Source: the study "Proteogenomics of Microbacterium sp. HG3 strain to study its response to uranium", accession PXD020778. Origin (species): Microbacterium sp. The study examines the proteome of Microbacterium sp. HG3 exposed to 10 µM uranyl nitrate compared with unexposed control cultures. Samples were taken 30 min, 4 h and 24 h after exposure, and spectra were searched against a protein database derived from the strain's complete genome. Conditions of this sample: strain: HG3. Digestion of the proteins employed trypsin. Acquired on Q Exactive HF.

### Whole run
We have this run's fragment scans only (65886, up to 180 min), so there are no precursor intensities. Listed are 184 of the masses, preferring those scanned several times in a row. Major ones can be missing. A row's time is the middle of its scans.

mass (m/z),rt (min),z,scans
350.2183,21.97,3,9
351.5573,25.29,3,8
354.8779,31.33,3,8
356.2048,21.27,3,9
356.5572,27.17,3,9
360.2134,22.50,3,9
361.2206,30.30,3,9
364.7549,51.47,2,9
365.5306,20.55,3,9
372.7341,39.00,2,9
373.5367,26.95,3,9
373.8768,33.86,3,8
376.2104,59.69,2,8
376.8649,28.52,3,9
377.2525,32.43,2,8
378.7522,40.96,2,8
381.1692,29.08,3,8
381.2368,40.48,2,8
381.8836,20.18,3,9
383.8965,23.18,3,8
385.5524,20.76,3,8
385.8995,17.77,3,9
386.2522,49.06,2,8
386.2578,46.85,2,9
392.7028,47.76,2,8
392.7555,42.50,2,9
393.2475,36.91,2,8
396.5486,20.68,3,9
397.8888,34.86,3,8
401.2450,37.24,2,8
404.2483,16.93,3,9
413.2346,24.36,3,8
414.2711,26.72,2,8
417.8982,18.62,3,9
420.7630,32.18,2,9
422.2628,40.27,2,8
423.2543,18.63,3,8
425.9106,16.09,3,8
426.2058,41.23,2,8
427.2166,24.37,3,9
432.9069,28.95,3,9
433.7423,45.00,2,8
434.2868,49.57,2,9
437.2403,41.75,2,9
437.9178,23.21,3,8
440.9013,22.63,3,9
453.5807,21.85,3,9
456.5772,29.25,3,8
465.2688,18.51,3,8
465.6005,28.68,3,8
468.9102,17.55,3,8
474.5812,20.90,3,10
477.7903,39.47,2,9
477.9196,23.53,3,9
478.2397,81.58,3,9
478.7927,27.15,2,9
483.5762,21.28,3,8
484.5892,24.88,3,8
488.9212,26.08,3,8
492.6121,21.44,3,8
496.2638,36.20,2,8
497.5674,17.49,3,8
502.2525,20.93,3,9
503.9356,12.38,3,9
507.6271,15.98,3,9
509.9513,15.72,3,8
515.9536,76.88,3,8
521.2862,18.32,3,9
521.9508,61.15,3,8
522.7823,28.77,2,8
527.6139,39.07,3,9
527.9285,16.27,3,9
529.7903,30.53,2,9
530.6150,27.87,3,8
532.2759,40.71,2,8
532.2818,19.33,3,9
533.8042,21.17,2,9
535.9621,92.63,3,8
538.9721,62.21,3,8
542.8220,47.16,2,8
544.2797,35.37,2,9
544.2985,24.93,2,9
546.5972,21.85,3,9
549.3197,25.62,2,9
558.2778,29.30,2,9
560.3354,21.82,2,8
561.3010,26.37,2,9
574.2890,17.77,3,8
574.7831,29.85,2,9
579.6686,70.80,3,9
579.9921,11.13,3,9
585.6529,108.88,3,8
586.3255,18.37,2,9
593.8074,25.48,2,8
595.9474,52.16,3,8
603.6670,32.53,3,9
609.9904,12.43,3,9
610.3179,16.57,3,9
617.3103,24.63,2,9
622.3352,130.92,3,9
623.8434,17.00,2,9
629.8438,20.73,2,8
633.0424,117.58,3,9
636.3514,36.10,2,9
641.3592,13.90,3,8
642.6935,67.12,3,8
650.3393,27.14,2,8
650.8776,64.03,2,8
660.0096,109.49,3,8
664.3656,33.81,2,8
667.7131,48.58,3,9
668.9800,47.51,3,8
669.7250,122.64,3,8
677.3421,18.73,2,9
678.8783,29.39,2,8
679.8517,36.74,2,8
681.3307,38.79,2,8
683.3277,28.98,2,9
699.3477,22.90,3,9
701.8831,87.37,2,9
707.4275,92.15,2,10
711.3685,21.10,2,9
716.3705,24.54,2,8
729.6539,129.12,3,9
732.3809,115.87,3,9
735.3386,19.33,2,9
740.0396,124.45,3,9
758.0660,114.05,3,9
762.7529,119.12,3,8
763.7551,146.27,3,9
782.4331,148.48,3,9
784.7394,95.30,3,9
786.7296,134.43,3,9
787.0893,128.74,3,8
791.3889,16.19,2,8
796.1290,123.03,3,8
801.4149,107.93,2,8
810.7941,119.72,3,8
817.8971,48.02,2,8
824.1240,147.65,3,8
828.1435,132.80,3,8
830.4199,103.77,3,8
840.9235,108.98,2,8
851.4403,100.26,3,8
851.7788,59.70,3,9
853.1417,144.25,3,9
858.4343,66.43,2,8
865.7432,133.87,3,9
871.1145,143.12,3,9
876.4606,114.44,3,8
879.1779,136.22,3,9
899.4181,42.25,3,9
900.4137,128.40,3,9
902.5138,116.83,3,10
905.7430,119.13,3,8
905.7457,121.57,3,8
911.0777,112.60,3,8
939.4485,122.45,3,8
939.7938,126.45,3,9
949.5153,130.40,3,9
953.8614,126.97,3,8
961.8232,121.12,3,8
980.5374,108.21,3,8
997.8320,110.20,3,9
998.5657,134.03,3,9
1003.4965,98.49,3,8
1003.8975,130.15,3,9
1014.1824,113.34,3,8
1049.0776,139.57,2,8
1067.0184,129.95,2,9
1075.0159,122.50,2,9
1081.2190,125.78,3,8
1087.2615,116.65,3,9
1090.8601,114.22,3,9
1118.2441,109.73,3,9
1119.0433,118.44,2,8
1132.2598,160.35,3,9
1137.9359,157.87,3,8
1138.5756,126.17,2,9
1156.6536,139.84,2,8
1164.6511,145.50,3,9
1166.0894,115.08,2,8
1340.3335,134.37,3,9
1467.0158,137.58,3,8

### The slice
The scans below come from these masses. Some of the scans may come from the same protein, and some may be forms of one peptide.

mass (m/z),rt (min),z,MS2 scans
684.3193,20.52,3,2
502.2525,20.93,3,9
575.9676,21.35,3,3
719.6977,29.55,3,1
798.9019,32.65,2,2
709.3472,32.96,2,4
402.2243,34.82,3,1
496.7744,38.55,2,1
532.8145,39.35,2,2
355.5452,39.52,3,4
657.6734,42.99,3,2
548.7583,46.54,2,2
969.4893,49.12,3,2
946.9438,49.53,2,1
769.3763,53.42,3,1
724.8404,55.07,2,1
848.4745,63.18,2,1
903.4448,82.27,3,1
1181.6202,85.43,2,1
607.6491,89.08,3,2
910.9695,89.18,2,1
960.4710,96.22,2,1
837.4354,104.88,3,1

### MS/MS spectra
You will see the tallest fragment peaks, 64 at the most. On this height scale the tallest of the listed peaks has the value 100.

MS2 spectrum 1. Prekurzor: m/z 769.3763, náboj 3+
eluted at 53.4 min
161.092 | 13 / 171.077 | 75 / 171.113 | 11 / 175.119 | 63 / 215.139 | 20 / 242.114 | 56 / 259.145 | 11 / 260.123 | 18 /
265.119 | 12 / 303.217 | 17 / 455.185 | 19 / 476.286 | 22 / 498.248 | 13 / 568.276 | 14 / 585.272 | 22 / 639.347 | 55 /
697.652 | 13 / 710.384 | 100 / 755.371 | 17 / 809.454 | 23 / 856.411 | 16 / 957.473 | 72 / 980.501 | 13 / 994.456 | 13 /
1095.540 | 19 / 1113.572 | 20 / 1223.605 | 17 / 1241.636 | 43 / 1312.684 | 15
Top hit: ELTTHSVTDVGADGNVAYSITR, 0.90
Assignments:
int VA: 171.113
y1+: 175.119
a2+: 215.139
y4+: 476.286
y5+: 639.347
y6+: 710.384
y7+: 809.454
y10+: 1095.540
y12+: 1223.605
Probably mixed in: STAYTVSVDAAQGVTTGISAHDR [z=3] - b3+ 260.123, y5+ 585.272, y9+ 957.473, y11+ 1113.572

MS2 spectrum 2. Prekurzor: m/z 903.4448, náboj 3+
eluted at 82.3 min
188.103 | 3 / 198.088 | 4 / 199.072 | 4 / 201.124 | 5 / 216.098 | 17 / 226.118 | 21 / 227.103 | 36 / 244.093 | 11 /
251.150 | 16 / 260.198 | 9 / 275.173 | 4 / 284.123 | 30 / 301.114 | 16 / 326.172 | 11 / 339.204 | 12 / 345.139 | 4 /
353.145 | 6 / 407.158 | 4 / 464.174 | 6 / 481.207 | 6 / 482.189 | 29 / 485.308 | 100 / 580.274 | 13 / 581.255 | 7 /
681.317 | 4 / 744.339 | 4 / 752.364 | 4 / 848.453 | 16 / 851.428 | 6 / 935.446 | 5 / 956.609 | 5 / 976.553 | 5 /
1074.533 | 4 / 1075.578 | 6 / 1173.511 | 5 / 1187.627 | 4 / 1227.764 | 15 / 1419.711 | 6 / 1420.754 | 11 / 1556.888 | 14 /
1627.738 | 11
Top hit: QSGPEVYDQWVTNEVKFTDPQIK, 0.60 / something unlisted, 0.40
Assignments:
a2+: 188.103
b2-H2O+: 198.088
b2-NH3+: 199.072
int VT: 201.124
b2+: 216.098
int PQ: 226.118
int PE: 227.103
int DQ: 244.093
y2+: 260.198
int GPE: 284.123
int PEV: 326.172
int PQI: 339.204
int TNE: 345.139
b4-NH3+: 353.145
int YDQ: 407.158
b5-H2O+: 481.207
b5-NH3+: 482.189
y4+: 485.308
b6-H2O+: 580.274
b6-NH3+: 581.255
y7+: 848.453
y8+: 976.553
y10-NH3+: 1187.627
Probably mixed in: LHDDVTAVITLQVIAAK [z=2] - b2+ 251.150, b6+ 681.317, b7+ 752.364, b8+ 851.428, y12+ 1227.764, y15+ 1556.888

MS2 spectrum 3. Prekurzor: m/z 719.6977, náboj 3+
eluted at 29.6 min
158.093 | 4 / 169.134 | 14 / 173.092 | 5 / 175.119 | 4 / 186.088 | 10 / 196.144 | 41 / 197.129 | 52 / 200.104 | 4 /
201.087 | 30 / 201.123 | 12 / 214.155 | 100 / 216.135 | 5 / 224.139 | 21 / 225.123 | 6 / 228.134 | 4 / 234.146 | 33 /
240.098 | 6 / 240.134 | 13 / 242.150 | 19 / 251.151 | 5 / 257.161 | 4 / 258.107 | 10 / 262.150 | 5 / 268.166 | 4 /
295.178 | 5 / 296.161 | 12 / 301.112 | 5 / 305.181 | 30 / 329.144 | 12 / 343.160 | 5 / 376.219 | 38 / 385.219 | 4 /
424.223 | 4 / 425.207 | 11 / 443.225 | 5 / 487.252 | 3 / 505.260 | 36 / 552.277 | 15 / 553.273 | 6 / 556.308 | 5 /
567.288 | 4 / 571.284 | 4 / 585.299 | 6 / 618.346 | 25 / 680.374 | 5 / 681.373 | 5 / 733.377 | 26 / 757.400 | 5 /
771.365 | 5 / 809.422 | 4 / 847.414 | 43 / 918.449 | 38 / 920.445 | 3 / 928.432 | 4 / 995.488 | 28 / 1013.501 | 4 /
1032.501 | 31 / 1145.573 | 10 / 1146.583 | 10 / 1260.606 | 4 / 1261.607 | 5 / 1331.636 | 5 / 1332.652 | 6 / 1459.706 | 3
Top hit: QIAEQKQADLNANDIEAASK, 0.99
Assignments:
int NA-CO: 158.093
int AE-CO: 173.092
int NA: 186.088
int QA: 200.104
int AE: 201.087
a2+: 214.155
y2-H2O+: 216.135
b2-H2O+: 224.139
b2-NH3+: 225.123
int LN: 228.134
y2+: 234.146
int EQ-H2O: 240.098
b2+: 242.150
int QK: 257.161
int EQ: 258.107
b3-H2O+: 295.178
b3-NH3+: 296.161
int AND: 301.112
y3+: 305.181
int AEQ: 329.144
int DLN: 343.160
y4+: 376.219
int QKQ: 385.219
b4-H2O+: 424.223
b4-NH3+: 425.207
int KQAD: 443.225
y5-H2O+: 487.252
y5+: 505.260
b5-H2O+: 552.277
y6+: 618.346
b6-H2O+: 680.374
y7+: 733.377
b7-NH3+: 809.422
y8+: 847.414
y9+: 918.449
b9-NH3+: 995.488
y10+: 1032.501
y11+: 1145.573
y11+ 13C: 1146.583
y12+: 1260.606
y12+ 13C: 1261.607
y13+: 1331.636
y14+: 1459.706

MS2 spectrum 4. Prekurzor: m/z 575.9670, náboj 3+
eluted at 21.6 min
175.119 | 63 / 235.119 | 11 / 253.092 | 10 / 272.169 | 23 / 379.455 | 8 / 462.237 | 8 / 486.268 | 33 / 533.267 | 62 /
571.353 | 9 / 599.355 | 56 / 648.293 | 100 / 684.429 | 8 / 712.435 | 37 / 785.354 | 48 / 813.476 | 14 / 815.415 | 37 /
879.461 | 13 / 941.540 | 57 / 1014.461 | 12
Top hit: RLSELLTQHDAASER, 0.99
Assignments:
y1+: 175.119
int HD: 253.092
b4+: 486.268
y5+: 533.267
a5+: 571.353
b5+: 599.355
y6+: 648.293
b6+: 712.435
y7+: 785.354
b7+: 813.476
b8+: 941.540
y9+: 1014.461

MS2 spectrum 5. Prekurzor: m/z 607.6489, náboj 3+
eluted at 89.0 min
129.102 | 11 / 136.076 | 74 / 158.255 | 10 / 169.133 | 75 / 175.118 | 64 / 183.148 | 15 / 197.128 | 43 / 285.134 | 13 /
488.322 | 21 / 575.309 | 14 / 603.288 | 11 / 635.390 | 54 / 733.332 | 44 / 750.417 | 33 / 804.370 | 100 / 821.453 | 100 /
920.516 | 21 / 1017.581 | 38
Top hit: FHGLDYAPVADFSLLR, 0.99
Assignments:
Imm-Y: 136.076
int PV-CO: 169.133
y1+: 175.118
int PV: 197.128
b2+: 285.134
y4+: 488.322
y5+: 635.390
b6+: 733.332
y6+: 750.417
b7+: 804.370
y7+: 821.453
y8+: 920.516
y9+: 1017.581

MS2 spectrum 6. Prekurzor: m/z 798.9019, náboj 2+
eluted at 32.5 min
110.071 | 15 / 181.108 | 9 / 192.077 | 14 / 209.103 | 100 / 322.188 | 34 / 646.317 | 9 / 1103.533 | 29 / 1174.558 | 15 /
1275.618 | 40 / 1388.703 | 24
Top hit: AHLTATGALDAAAEER, 0.90
Assignments:
Imm-H: 110.071
a2+: 181.108
b2+: 209.103
b3+: 322.188
y6+: 646.317
y11+: 1103.533
y13+: 1275.618
y14+: 1388.703

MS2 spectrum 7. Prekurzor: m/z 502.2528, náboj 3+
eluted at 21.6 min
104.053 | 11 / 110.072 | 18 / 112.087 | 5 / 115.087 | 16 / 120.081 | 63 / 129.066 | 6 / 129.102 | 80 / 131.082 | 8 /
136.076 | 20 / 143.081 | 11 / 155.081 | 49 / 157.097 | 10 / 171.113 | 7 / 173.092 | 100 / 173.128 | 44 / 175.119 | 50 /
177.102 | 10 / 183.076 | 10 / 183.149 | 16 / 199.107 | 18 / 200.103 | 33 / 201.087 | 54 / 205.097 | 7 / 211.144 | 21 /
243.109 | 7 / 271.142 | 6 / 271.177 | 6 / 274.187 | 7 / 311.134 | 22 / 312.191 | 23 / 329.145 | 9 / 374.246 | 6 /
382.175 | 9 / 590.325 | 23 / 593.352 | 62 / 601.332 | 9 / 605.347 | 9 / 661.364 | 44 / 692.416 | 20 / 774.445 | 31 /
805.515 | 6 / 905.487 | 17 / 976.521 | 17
Top hit: AEEAQAMIASEAKR, 0.99
Assignments:
Imm-M: 104.053
Imm-R-NH3: 112.087
a2+: 173.092
y1+: 175.119
b2-H2O+: 183.076
b2+: 201.087
int AQA: 271.142
int EAQ-H2O: 311.134
int EAQ: 329.145
y3+: 374.246
y5+: 590.325
y6+: 661.364
y7+: 774.445
y8+: 905.487
y9+: 976.521

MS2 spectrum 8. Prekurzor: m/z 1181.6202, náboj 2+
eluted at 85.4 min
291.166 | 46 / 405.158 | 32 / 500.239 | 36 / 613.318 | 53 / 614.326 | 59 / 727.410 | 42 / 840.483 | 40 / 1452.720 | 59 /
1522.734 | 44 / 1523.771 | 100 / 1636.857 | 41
Top hit: IIAEDAILATN[+0.9840]TSSLSVEEIGSK, 0.50 / something unlisted, 0.50
Assignments:
y3+: 291.166
b6+: 613.318
y14+: 1452.720
y15+: 1523.771
y16+: 1636.857

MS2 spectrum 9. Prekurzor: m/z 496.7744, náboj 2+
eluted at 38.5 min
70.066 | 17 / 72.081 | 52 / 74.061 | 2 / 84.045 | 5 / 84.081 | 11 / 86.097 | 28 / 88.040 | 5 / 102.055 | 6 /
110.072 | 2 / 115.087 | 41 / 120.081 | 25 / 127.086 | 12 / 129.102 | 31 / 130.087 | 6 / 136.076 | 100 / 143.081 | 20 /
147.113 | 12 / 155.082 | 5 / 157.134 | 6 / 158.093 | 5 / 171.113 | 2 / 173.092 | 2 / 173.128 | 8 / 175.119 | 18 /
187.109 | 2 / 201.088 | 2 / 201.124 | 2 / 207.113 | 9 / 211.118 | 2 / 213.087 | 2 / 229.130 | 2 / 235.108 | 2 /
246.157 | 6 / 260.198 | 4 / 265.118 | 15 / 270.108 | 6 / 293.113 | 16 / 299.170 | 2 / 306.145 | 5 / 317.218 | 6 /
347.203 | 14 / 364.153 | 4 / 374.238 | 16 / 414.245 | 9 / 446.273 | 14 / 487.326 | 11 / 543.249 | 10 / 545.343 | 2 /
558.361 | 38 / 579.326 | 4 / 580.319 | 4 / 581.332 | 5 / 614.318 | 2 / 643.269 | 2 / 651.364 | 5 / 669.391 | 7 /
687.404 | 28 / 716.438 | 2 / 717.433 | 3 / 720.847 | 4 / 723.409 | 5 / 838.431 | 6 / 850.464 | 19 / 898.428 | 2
Top hit: AAYEALGGLK, 0.99
Assignments:
Imm-E-H2O: 84.045
Imm-K-NH3: 84.081
Imm-L/I: 86.097
Imm-E: 102.055
a2+: 115.087
y1-H2O+: 129.102
y1-NH3+: 130.087
Imm-Y: 136.076
b2+: 143.081
y1+: 147.113
int LG: 171.113
int EA-CO: 173.092
int EA: 201.088
int AY-CO: 207.113
int AY: 235.108
y2+: 260.198
int YE-CO: 265.118
int YE: 293.113
int ALGG: 299.170
b3+: 306.145
y3+: 317.218
int AYE: 364.153
y4+: 374.238
y5+: 487.326
y6+: 558.361
y7-H2O+: 669.391
y7+: 687.404
y8+: 850.464

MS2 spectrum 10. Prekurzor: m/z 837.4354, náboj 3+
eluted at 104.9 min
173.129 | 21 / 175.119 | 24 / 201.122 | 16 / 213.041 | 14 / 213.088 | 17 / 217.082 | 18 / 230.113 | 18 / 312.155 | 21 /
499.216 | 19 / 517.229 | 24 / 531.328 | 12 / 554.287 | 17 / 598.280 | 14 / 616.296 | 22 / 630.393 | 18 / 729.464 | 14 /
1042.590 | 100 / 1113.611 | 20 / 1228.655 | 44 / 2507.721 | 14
Top hit: SETQAVPDVIEIDAPTDVVSLVGR, 0.90
Assignments:
int SL-CO: 173.129
y1+: 175.119
int SL: 201.122
int PD: 213.088
b2+: 217.082
int TQ: 230.113
int VPD: 312.155
b5-H2O+: 499.216
b5+: 517.229
y5+: 531.328
int PDVIE: 554.287
b6-H2O+: 598.280
b6+: 616.296
y6+: 630.393
y7+: 729.464
y10+: 1042.590
y12+: 1228.655

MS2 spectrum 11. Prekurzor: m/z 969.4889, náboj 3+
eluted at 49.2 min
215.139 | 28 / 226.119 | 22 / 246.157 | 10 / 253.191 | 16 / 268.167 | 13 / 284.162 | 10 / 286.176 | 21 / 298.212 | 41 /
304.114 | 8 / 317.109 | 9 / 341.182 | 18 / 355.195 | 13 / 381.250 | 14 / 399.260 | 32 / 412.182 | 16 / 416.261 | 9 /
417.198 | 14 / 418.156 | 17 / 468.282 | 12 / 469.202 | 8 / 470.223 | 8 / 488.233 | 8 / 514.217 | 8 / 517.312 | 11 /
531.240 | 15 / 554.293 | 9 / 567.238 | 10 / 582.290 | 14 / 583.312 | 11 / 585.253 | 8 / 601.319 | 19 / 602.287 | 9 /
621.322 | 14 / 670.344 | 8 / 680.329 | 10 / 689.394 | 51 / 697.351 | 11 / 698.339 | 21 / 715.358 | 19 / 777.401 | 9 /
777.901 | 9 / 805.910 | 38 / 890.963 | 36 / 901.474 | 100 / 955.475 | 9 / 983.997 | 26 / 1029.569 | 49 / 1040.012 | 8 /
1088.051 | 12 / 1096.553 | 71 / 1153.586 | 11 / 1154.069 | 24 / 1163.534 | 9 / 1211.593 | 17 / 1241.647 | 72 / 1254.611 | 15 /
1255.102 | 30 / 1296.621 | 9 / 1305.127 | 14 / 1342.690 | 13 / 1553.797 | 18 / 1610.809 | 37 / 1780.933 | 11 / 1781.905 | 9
Top hit: LALTSDNPQGEGIGPNTPDKPDTATGLAR, 0.99
Assignments:
int LT: 215.139
int PQ: 226.119
y2+: 246.157
int IGP: 268.167
int ALT: 286.176
b3+: 298.212
int TSD: 304.114
int SDN: 317.109
int PDK: 341.182
b4-H2O+: 381.250
b4+: 399.260
int PQGE: 412.182
y4+: 416.261
int LTSD: 417.198
int TSDN: 418.156
b5-H2O+: 468.282
int PQGEG: 469.202
y5+: 517.312
int PQGEGI: 582.290
b6-H2O+: 583.312
b6+: 601.319
y12++: 621.322
y7+: 689.394
b7-H2O+: 697.351
b7-NH3+: 698.339
b7+: 715.358
y15++: 777.401
y15++ 13C: 777.901
y16++: 805.910
y18++: 890.963
y9+: 901.474
y19++: 955.475
y20++: 983.997
y10+: 1029.569
y22-NH3++: 1088.051
y22++: 1096.553
y23++: 1153.586
y12+: 1241.647
y25++: 1254.611
y26++: 1305.127
y13+: 1342.690
y15+: 1553.797
y16+: 1610.809
y18+: 1780.933

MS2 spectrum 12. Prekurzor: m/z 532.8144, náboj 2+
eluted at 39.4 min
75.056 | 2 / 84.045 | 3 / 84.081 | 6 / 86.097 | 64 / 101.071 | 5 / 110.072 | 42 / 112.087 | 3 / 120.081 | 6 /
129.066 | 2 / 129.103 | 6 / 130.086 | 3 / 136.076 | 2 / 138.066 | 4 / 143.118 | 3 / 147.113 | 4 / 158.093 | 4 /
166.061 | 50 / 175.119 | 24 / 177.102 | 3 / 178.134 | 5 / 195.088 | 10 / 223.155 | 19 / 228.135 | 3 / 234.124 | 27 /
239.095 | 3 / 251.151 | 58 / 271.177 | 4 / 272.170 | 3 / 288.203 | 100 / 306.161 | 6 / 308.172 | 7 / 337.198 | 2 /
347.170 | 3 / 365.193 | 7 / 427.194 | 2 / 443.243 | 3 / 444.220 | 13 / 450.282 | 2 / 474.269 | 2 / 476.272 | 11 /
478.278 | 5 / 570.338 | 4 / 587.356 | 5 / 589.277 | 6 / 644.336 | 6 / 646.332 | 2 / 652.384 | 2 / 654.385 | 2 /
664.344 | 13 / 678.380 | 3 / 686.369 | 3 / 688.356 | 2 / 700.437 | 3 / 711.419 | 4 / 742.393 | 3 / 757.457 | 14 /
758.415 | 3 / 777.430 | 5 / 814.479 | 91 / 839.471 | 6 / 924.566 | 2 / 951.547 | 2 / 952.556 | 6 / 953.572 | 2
Top hit: IHGGLLADLR, 0.99
Assignments:
Imm-L/I: 86.097
Imm-H: 110.072
Imm-R-NH3: 112.087
y1-NH3+: 158.093
y1+: 175.119
int HG: 195.088
a2+: 223.155
int GGL: 228.135
b2+: 251.151
y2-NH3+: 271.177
y2+: 288.203
b3+: 308.172
a4+: 337.198
b4+: 365.193
a5+: 450.282
y4+: 474.269
y9++: 476.272
b5+: 478.278
y5+: 587.356
y6+: 700.437
y7+: 757.457
b8+: 777.430
y8+: 814.479
y9+: 951.547

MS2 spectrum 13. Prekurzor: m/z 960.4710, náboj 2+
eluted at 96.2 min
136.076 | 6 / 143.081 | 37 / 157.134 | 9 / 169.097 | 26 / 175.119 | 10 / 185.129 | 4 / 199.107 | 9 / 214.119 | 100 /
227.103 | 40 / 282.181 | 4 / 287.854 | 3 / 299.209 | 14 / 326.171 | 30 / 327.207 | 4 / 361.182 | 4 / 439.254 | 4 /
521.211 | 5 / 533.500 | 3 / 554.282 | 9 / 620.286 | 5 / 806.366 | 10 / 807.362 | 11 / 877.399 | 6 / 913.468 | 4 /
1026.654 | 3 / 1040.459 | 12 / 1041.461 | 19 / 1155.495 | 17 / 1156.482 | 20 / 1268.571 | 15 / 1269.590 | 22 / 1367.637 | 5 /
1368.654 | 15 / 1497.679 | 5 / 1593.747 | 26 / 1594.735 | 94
Top hit: AAALPEVIDYAWVC[+57.0215]GER, 0.99
Assignments:
Imm-Y: 136.076
b2+: 143.081
int AL-CO: 157.134
y1+: 175.119
int AL: 185.129
int PE-CO: 199.107
b3+: 214.119
int PE: 227.103
int ALP: 282.181
a4+: 299.209
int PEV: 326.171
b4+: 327.207
y3+: 361.182
int LPEV: 439.254
y4+: 521.211
int PEVID: 554.282
y5+: 620.286
y6+: 806.366
y7+: 877.399
y8+: 1040.459
y9+: 1155.495
y10+: 1268.571
y11+: 1367.637
y13+: 1593.747

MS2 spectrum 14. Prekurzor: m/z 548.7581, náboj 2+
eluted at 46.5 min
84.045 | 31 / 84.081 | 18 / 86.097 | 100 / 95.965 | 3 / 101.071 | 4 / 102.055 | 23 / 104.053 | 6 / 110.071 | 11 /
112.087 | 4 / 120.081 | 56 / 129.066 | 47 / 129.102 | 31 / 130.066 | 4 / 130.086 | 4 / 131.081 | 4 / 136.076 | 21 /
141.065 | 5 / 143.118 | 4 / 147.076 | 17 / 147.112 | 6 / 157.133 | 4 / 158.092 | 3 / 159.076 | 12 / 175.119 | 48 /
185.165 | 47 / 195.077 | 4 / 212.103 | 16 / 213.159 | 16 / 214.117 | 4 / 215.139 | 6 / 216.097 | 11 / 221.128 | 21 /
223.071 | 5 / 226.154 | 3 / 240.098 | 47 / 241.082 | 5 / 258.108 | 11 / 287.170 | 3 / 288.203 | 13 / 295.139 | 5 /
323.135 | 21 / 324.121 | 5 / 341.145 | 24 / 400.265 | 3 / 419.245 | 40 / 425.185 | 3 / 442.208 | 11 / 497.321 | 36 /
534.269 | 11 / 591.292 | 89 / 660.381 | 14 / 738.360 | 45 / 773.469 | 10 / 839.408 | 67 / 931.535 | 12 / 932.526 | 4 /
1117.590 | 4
Top hit: EQTFGDMIR, 0.99
Assignments:
Imm-E-H2O: 84.045
Imm-L/I: 86.097
Imm-Q: 101.071
a1+: 102.055
Imm-M: 104.053
Imm-R-NH3: 112.087
Imm-F: 120.081
y1-NH3+: 158.092
y1+: 175.119
b2-H2O+: 240.098
b2-NH3+: 241.082
b2+: 258.108
y2+: 288.203
b3-H2O+: 341.145
y3+: 419.245
y4+: 534.269
y5+: 591.292
y6+: 738.360
y7+: 839.408
Probably mixed in: VLTGGVDASALYPPKR [z=3] - b2+ 213.159, y3+ 400.265, y4+ 497.321, y5+ 660.381, y6+ 773.469, y8+ 931.535

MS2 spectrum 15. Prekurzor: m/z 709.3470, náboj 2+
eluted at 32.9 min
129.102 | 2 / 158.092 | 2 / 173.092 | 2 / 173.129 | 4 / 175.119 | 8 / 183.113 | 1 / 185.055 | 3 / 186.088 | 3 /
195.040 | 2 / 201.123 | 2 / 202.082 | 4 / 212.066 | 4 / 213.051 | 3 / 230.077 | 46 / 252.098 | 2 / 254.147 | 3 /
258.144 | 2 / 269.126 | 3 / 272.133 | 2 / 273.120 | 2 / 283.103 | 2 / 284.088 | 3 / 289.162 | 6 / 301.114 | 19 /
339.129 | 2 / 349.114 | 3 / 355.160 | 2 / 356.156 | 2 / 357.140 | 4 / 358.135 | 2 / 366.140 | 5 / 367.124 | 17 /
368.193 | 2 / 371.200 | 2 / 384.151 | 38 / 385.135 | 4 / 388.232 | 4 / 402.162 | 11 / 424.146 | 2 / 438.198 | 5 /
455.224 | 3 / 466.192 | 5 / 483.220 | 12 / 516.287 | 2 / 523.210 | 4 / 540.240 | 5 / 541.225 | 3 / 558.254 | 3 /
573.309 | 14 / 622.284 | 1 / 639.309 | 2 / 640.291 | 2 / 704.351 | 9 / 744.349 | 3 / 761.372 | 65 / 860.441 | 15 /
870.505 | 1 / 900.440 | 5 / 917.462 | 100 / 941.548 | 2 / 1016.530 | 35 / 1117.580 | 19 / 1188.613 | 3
Top hit: DNATVGVGMGQVNR, 0.99
Assignments:
y1-NH3+: 158.092
int AT: 173.092
int TV-CO: 173.129
y1+: 175.119
int TV-H2O: 183.113
int NA: 186.088
int TV: 201.123
a2+: 202.082
b2-H2O+: 212.066
b2-NH3+: 213.051
b2+: 230.077
int TVG: 258.144
y2-NH3+: 272.133
a3+: 273.120
b3-H2O+: 283.103
b3-NH3+: 284.088
y2+: 289.162
b3+: 301.114
y3-NH3+: 371.200
b4-H2O+: 384.151
b4-NH3+: 385.135
y3+: 388.232
b4+: 402.162
b5-H2O+: 483.220
y4+: 516.287
b6-H2O+: 540.240
b6-NH3+: 541.225
b6+: 558.254
y5+: 573.309
b7-H2O+: 639.309
b7-NH3+: 640.291
y6+: 704.351
y7-NH3+: 744.349
y7+: 761.372
y8+: 860.441
y9-NH3+: 900.440
y9+: 917.462
y10+: 1016.530
y11+: 1117.580
y12+: 1188.613

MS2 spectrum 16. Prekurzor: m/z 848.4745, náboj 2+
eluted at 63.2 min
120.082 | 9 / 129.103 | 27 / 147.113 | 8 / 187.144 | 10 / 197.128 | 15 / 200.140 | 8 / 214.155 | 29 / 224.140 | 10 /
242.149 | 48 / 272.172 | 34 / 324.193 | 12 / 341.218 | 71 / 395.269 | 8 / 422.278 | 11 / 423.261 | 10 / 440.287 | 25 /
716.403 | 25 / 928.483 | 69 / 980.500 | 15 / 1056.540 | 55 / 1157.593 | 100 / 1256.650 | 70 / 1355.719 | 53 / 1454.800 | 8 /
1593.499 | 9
Top hit: QLVVVTGAPDSALAAAGR, 0.90
Assignments:
a2+: 214.155
b2-H2O+: 224.140
b2+: 242.149
b3-NH3+: 324.193
b3+: 341.218
b4-H2O+: 422.278
b4-NH3+: 423.261
b4+: 440.287
y8+: 716.403
y10+: 928.483
y12+: 1056.540
y13+: 1157.593
y14+: 1256.650
y15+: 1355.719
y16+: 1454.800

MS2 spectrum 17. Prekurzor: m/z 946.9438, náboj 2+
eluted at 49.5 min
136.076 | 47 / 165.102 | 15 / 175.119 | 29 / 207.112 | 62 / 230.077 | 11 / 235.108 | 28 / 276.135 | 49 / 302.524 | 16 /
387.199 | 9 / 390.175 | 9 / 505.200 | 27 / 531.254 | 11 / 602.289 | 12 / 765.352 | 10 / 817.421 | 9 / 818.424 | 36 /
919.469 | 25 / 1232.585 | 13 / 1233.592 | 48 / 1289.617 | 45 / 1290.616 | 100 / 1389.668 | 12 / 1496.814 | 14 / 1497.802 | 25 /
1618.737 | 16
Top hit: FQNDVGPEGAIYAGSPDR, 0.99
Assignments:
Imm-Y: 136.076
y1+: 175.119
b2+: 276.135
y3+: 387.199
b3+: 390.175
b4+: 505.200
y5+: 531.254
y6+: 602.289
y7+: 765.352
y12+: 1232.585
y13+: 1289.617

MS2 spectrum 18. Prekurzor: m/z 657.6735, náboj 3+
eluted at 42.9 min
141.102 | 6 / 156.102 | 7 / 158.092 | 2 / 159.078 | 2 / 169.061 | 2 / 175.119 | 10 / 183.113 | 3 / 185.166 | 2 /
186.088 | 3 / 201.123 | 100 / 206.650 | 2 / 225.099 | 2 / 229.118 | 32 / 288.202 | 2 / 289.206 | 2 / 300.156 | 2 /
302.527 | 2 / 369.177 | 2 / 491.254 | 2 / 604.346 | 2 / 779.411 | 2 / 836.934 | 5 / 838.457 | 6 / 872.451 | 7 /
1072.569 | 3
Top hit: DIANSAEYLRPHLGASTR, 0.90
Assignments:
y1-NH3+: 158.092
int SA: 159.078
y1+: 175.119
int AN: 186.088
a2+: 201.123
b2+: 229.118
b3+: 300.156
y5+: 491.254
y6+: 604.346
y14++: 779.411
y8+: 838.457

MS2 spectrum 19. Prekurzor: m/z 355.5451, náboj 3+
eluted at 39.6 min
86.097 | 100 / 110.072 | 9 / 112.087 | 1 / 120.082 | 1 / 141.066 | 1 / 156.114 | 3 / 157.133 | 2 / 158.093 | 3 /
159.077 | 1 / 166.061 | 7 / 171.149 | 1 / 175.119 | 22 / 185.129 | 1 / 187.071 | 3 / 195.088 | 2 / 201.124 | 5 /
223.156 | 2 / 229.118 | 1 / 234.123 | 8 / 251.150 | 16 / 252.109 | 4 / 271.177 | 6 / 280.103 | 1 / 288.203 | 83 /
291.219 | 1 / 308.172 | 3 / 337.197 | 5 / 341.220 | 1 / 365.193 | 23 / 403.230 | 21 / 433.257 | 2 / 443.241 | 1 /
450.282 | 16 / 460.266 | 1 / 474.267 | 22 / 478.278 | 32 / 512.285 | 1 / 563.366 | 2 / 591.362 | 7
Same neutral mass as scan 12, at another charge and at about the same time. The peaks in common include scan 12's b2+, b3+, b4+, b5+, y1+, y2+ and y4+.
Top hit: IHGGLLADLR, 0.99
Assignments:
Imm-L/I: 86.097
Imm-H: 110.072
Imm-R-NH3: 112.087
int LA-CO: 157.133
y1-NH3+: 158.093
int AD-CO: 159.077
y1+: 175.119
int LA: 185.129
int AD: 187.071
int HG: 195.088
int DL-CO: 201.124
a2+: 223.156
int DL: 229.118
b2+: 251.150
int HGG: 252.109
y2-NH3+: 271.177
y2+: 288.203
b3+: 308.172
a4+: 337.197
int GGLL: 341.220
b4+: 365.193
y3+: 403.230
a5+: 450.282
b5-H2O+: 460.266
y4+: 474.267
b5+: 478.278
a6+: 563.366
b6+: 591.362

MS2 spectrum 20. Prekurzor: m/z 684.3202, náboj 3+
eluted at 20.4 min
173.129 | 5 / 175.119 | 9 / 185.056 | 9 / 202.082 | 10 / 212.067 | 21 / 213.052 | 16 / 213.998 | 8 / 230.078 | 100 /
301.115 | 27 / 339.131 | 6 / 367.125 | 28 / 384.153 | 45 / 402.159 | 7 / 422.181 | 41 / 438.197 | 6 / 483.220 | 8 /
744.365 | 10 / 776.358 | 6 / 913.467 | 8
Against scan 15, the neutral mass is about 633.26 Da heavier. Recurring here: scan 15's b2+, b3+, b4+ and y1+.
Top hit: DNATVGVGM[+15.9949]GQVNRVDSC[+57.0215]R, 0.90
Assignments:
y1+: 175.119
a2+: 202.082
b2-H2O+: 212.067
b2-NH3+: 213.052
b2+: 230.078
b3+: 301.115
b4-H2O+: 384.153
b4+: 402.159
y3+: 422.181
b5-H2O+: 483.220

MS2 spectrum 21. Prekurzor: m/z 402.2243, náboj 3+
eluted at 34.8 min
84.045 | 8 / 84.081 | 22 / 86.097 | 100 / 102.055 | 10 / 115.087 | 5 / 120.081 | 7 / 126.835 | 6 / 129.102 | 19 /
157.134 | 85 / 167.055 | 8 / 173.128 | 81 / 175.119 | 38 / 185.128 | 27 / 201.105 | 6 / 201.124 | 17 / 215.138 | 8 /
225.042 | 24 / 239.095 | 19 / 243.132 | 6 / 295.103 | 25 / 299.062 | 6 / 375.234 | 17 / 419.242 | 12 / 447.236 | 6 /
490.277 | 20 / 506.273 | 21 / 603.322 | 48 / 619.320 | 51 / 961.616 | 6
Top hit: no reliable match

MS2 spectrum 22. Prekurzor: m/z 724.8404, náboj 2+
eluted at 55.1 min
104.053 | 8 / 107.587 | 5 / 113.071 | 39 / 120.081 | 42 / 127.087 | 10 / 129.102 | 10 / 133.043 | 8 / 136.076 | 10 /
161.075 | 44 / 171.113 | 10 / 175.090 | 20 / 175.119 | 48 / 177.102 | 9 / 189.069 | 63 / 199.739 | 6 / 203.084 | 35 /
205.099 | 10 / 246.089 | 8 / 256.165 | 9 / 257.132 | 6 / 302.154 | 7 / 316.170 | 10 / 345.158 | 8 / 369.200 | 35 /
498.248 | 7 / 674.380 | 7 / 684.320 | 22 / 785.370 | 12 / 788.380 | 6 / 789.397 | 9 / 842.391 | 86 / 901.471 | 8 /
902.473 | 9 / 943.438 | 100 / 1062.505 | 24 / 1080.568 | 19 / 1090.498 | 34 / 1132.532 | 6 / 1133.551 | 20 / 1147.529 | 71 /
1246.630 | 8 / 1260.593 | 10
Top hit: GMLGFTGTWEGHR, 0.99
Assignments:
Imm-M: 104.053
Imm-F: 120.081
a2+: 161.075
int LG: 171.113
y1+: 175.119
int GF-CO: 177.102
b2+: 189.069
int GF: 205.099
b3+: 302.154
int GTW: 345.158
y3+: 369.200
y5+: 684.320
y6+: 785.370
y7+: 842.391
y8+: 943.438
y9+: 1090.498
y10+: 1147.529

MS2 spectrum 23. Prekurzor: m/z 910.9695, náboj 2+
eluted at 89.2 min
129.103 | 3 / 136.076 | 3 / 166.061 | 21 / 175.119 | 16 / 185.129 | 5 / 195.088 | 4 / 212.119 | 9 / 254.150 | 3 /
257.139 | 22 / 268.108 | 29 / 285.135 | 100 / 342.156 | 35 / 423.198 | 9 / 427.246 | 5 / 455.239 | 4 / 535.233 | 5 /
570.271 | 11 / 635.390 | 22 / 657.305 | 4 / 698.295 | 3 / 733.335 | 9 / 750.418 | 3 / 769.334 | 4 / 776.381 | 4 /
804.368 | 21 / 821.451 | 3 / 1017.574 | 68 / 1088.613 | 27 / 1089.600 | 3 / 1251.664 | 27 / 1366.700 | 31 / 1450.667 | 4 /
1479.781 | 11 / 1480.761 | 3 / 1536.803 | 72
The same neutral mass as scan 5, in a different charge state and at about the same time. Shared peaks include that scan's b2+, b6+, b7+, y1+, y5+, y6+, y7+ and y9+.
Top hit: FHGLDYAPVADFSLLR, 0.99
Assignments:
Imm-Y: 136.076
y1+: 175.119
int HG: 195.088
a2+: 257.139
b2+: 285.135
b3+: 342.156
int HGLD: 423.198
a4+: 427.246
b4+: 455.239
b5+: 570.271
y5+: 635.390
b6+: 733.335
y6+: 750.418
b7+: 804.368
y7+: 821.451
y9+: 1017.574
y10+: 1088.613
y11+: 1251.664
y12+: 1366.700
y13+: 1479.781
y14+: 1536.803

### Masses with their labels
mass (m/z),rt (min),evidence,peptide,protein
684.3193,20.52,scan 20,DNATVGVGM[+15.9949]GQVNRVDSC[+57.0215]R,purH
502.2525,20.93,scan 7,AEEAQAMIASEAKR,-
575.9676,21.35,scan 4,RLSELLTQHDAASER,-
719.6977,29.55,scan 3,QIAEQKQADLNANDIEAASK,-
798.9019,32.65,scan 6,AHLTATGALDAAAEER,-
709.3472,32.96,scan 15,DNATVGVGMGQVNR,purH
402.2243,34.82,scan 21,unlabelled,-
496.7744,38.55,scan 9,AAYEALGGLK,-
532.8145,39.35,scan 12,IHGGLLADLR,purH
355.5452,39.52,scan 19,IHGGLLADLR,purH
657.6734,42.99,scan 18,DIANSAEYLRPHLGASTR,-
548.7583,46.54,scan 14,EQTFGDMIR,deoD
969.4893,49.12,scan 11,LALTSDNPQGEGIGPNTPDKPDTATGLAR,-
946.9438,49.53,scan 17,FQNDVGPEGAIYAGSPDR,-
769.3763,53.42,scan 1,ELTTHSVTDVGADGNVAYSITR,-
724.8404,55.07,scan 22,GMLGFTGTWEGHR,deoD
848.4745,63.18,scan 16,QLVVVTGAPDSALAAAGR,-
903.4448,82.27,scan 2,QSGPEVYDQWVTNEVKFTDPQIK (uncertain),-
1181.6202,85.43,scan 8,IIAEDAILATN[+0.9840]TSSLSVEEIGSK (only a guess),-
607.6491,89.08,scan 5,FHGLDYAPVADFSLLR,deoD
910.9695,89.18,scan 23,FHGLDYAPVADFSLLR,deoD
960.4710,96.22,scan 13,AAALPEVIDYAWVC[+57.0215]GER,-
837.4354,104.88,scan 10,SETQAVPDVIEIDAPTDVVSLVGR,-

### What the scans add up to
- Scans 5, 14, 22 and 23: 3 peptides of Purine-nucleoside phosphorylase (deoD, A0ACD4B787, Microbacterium maritypicum). These scans cover residues 44-56, 120-135 and 220-228 of its 236 residues.
- Scans 12, 15, 19 and 20: 3 peptides of Bifunctional phosphoribosylaminoimidazolecarboxamide formyltransferase/IMP cyclohydrolase (purH, A0ACD4B8Z2, Microbacterium maritypicum). These scans cover residues 87-96 and 446-464 of its 535 residues.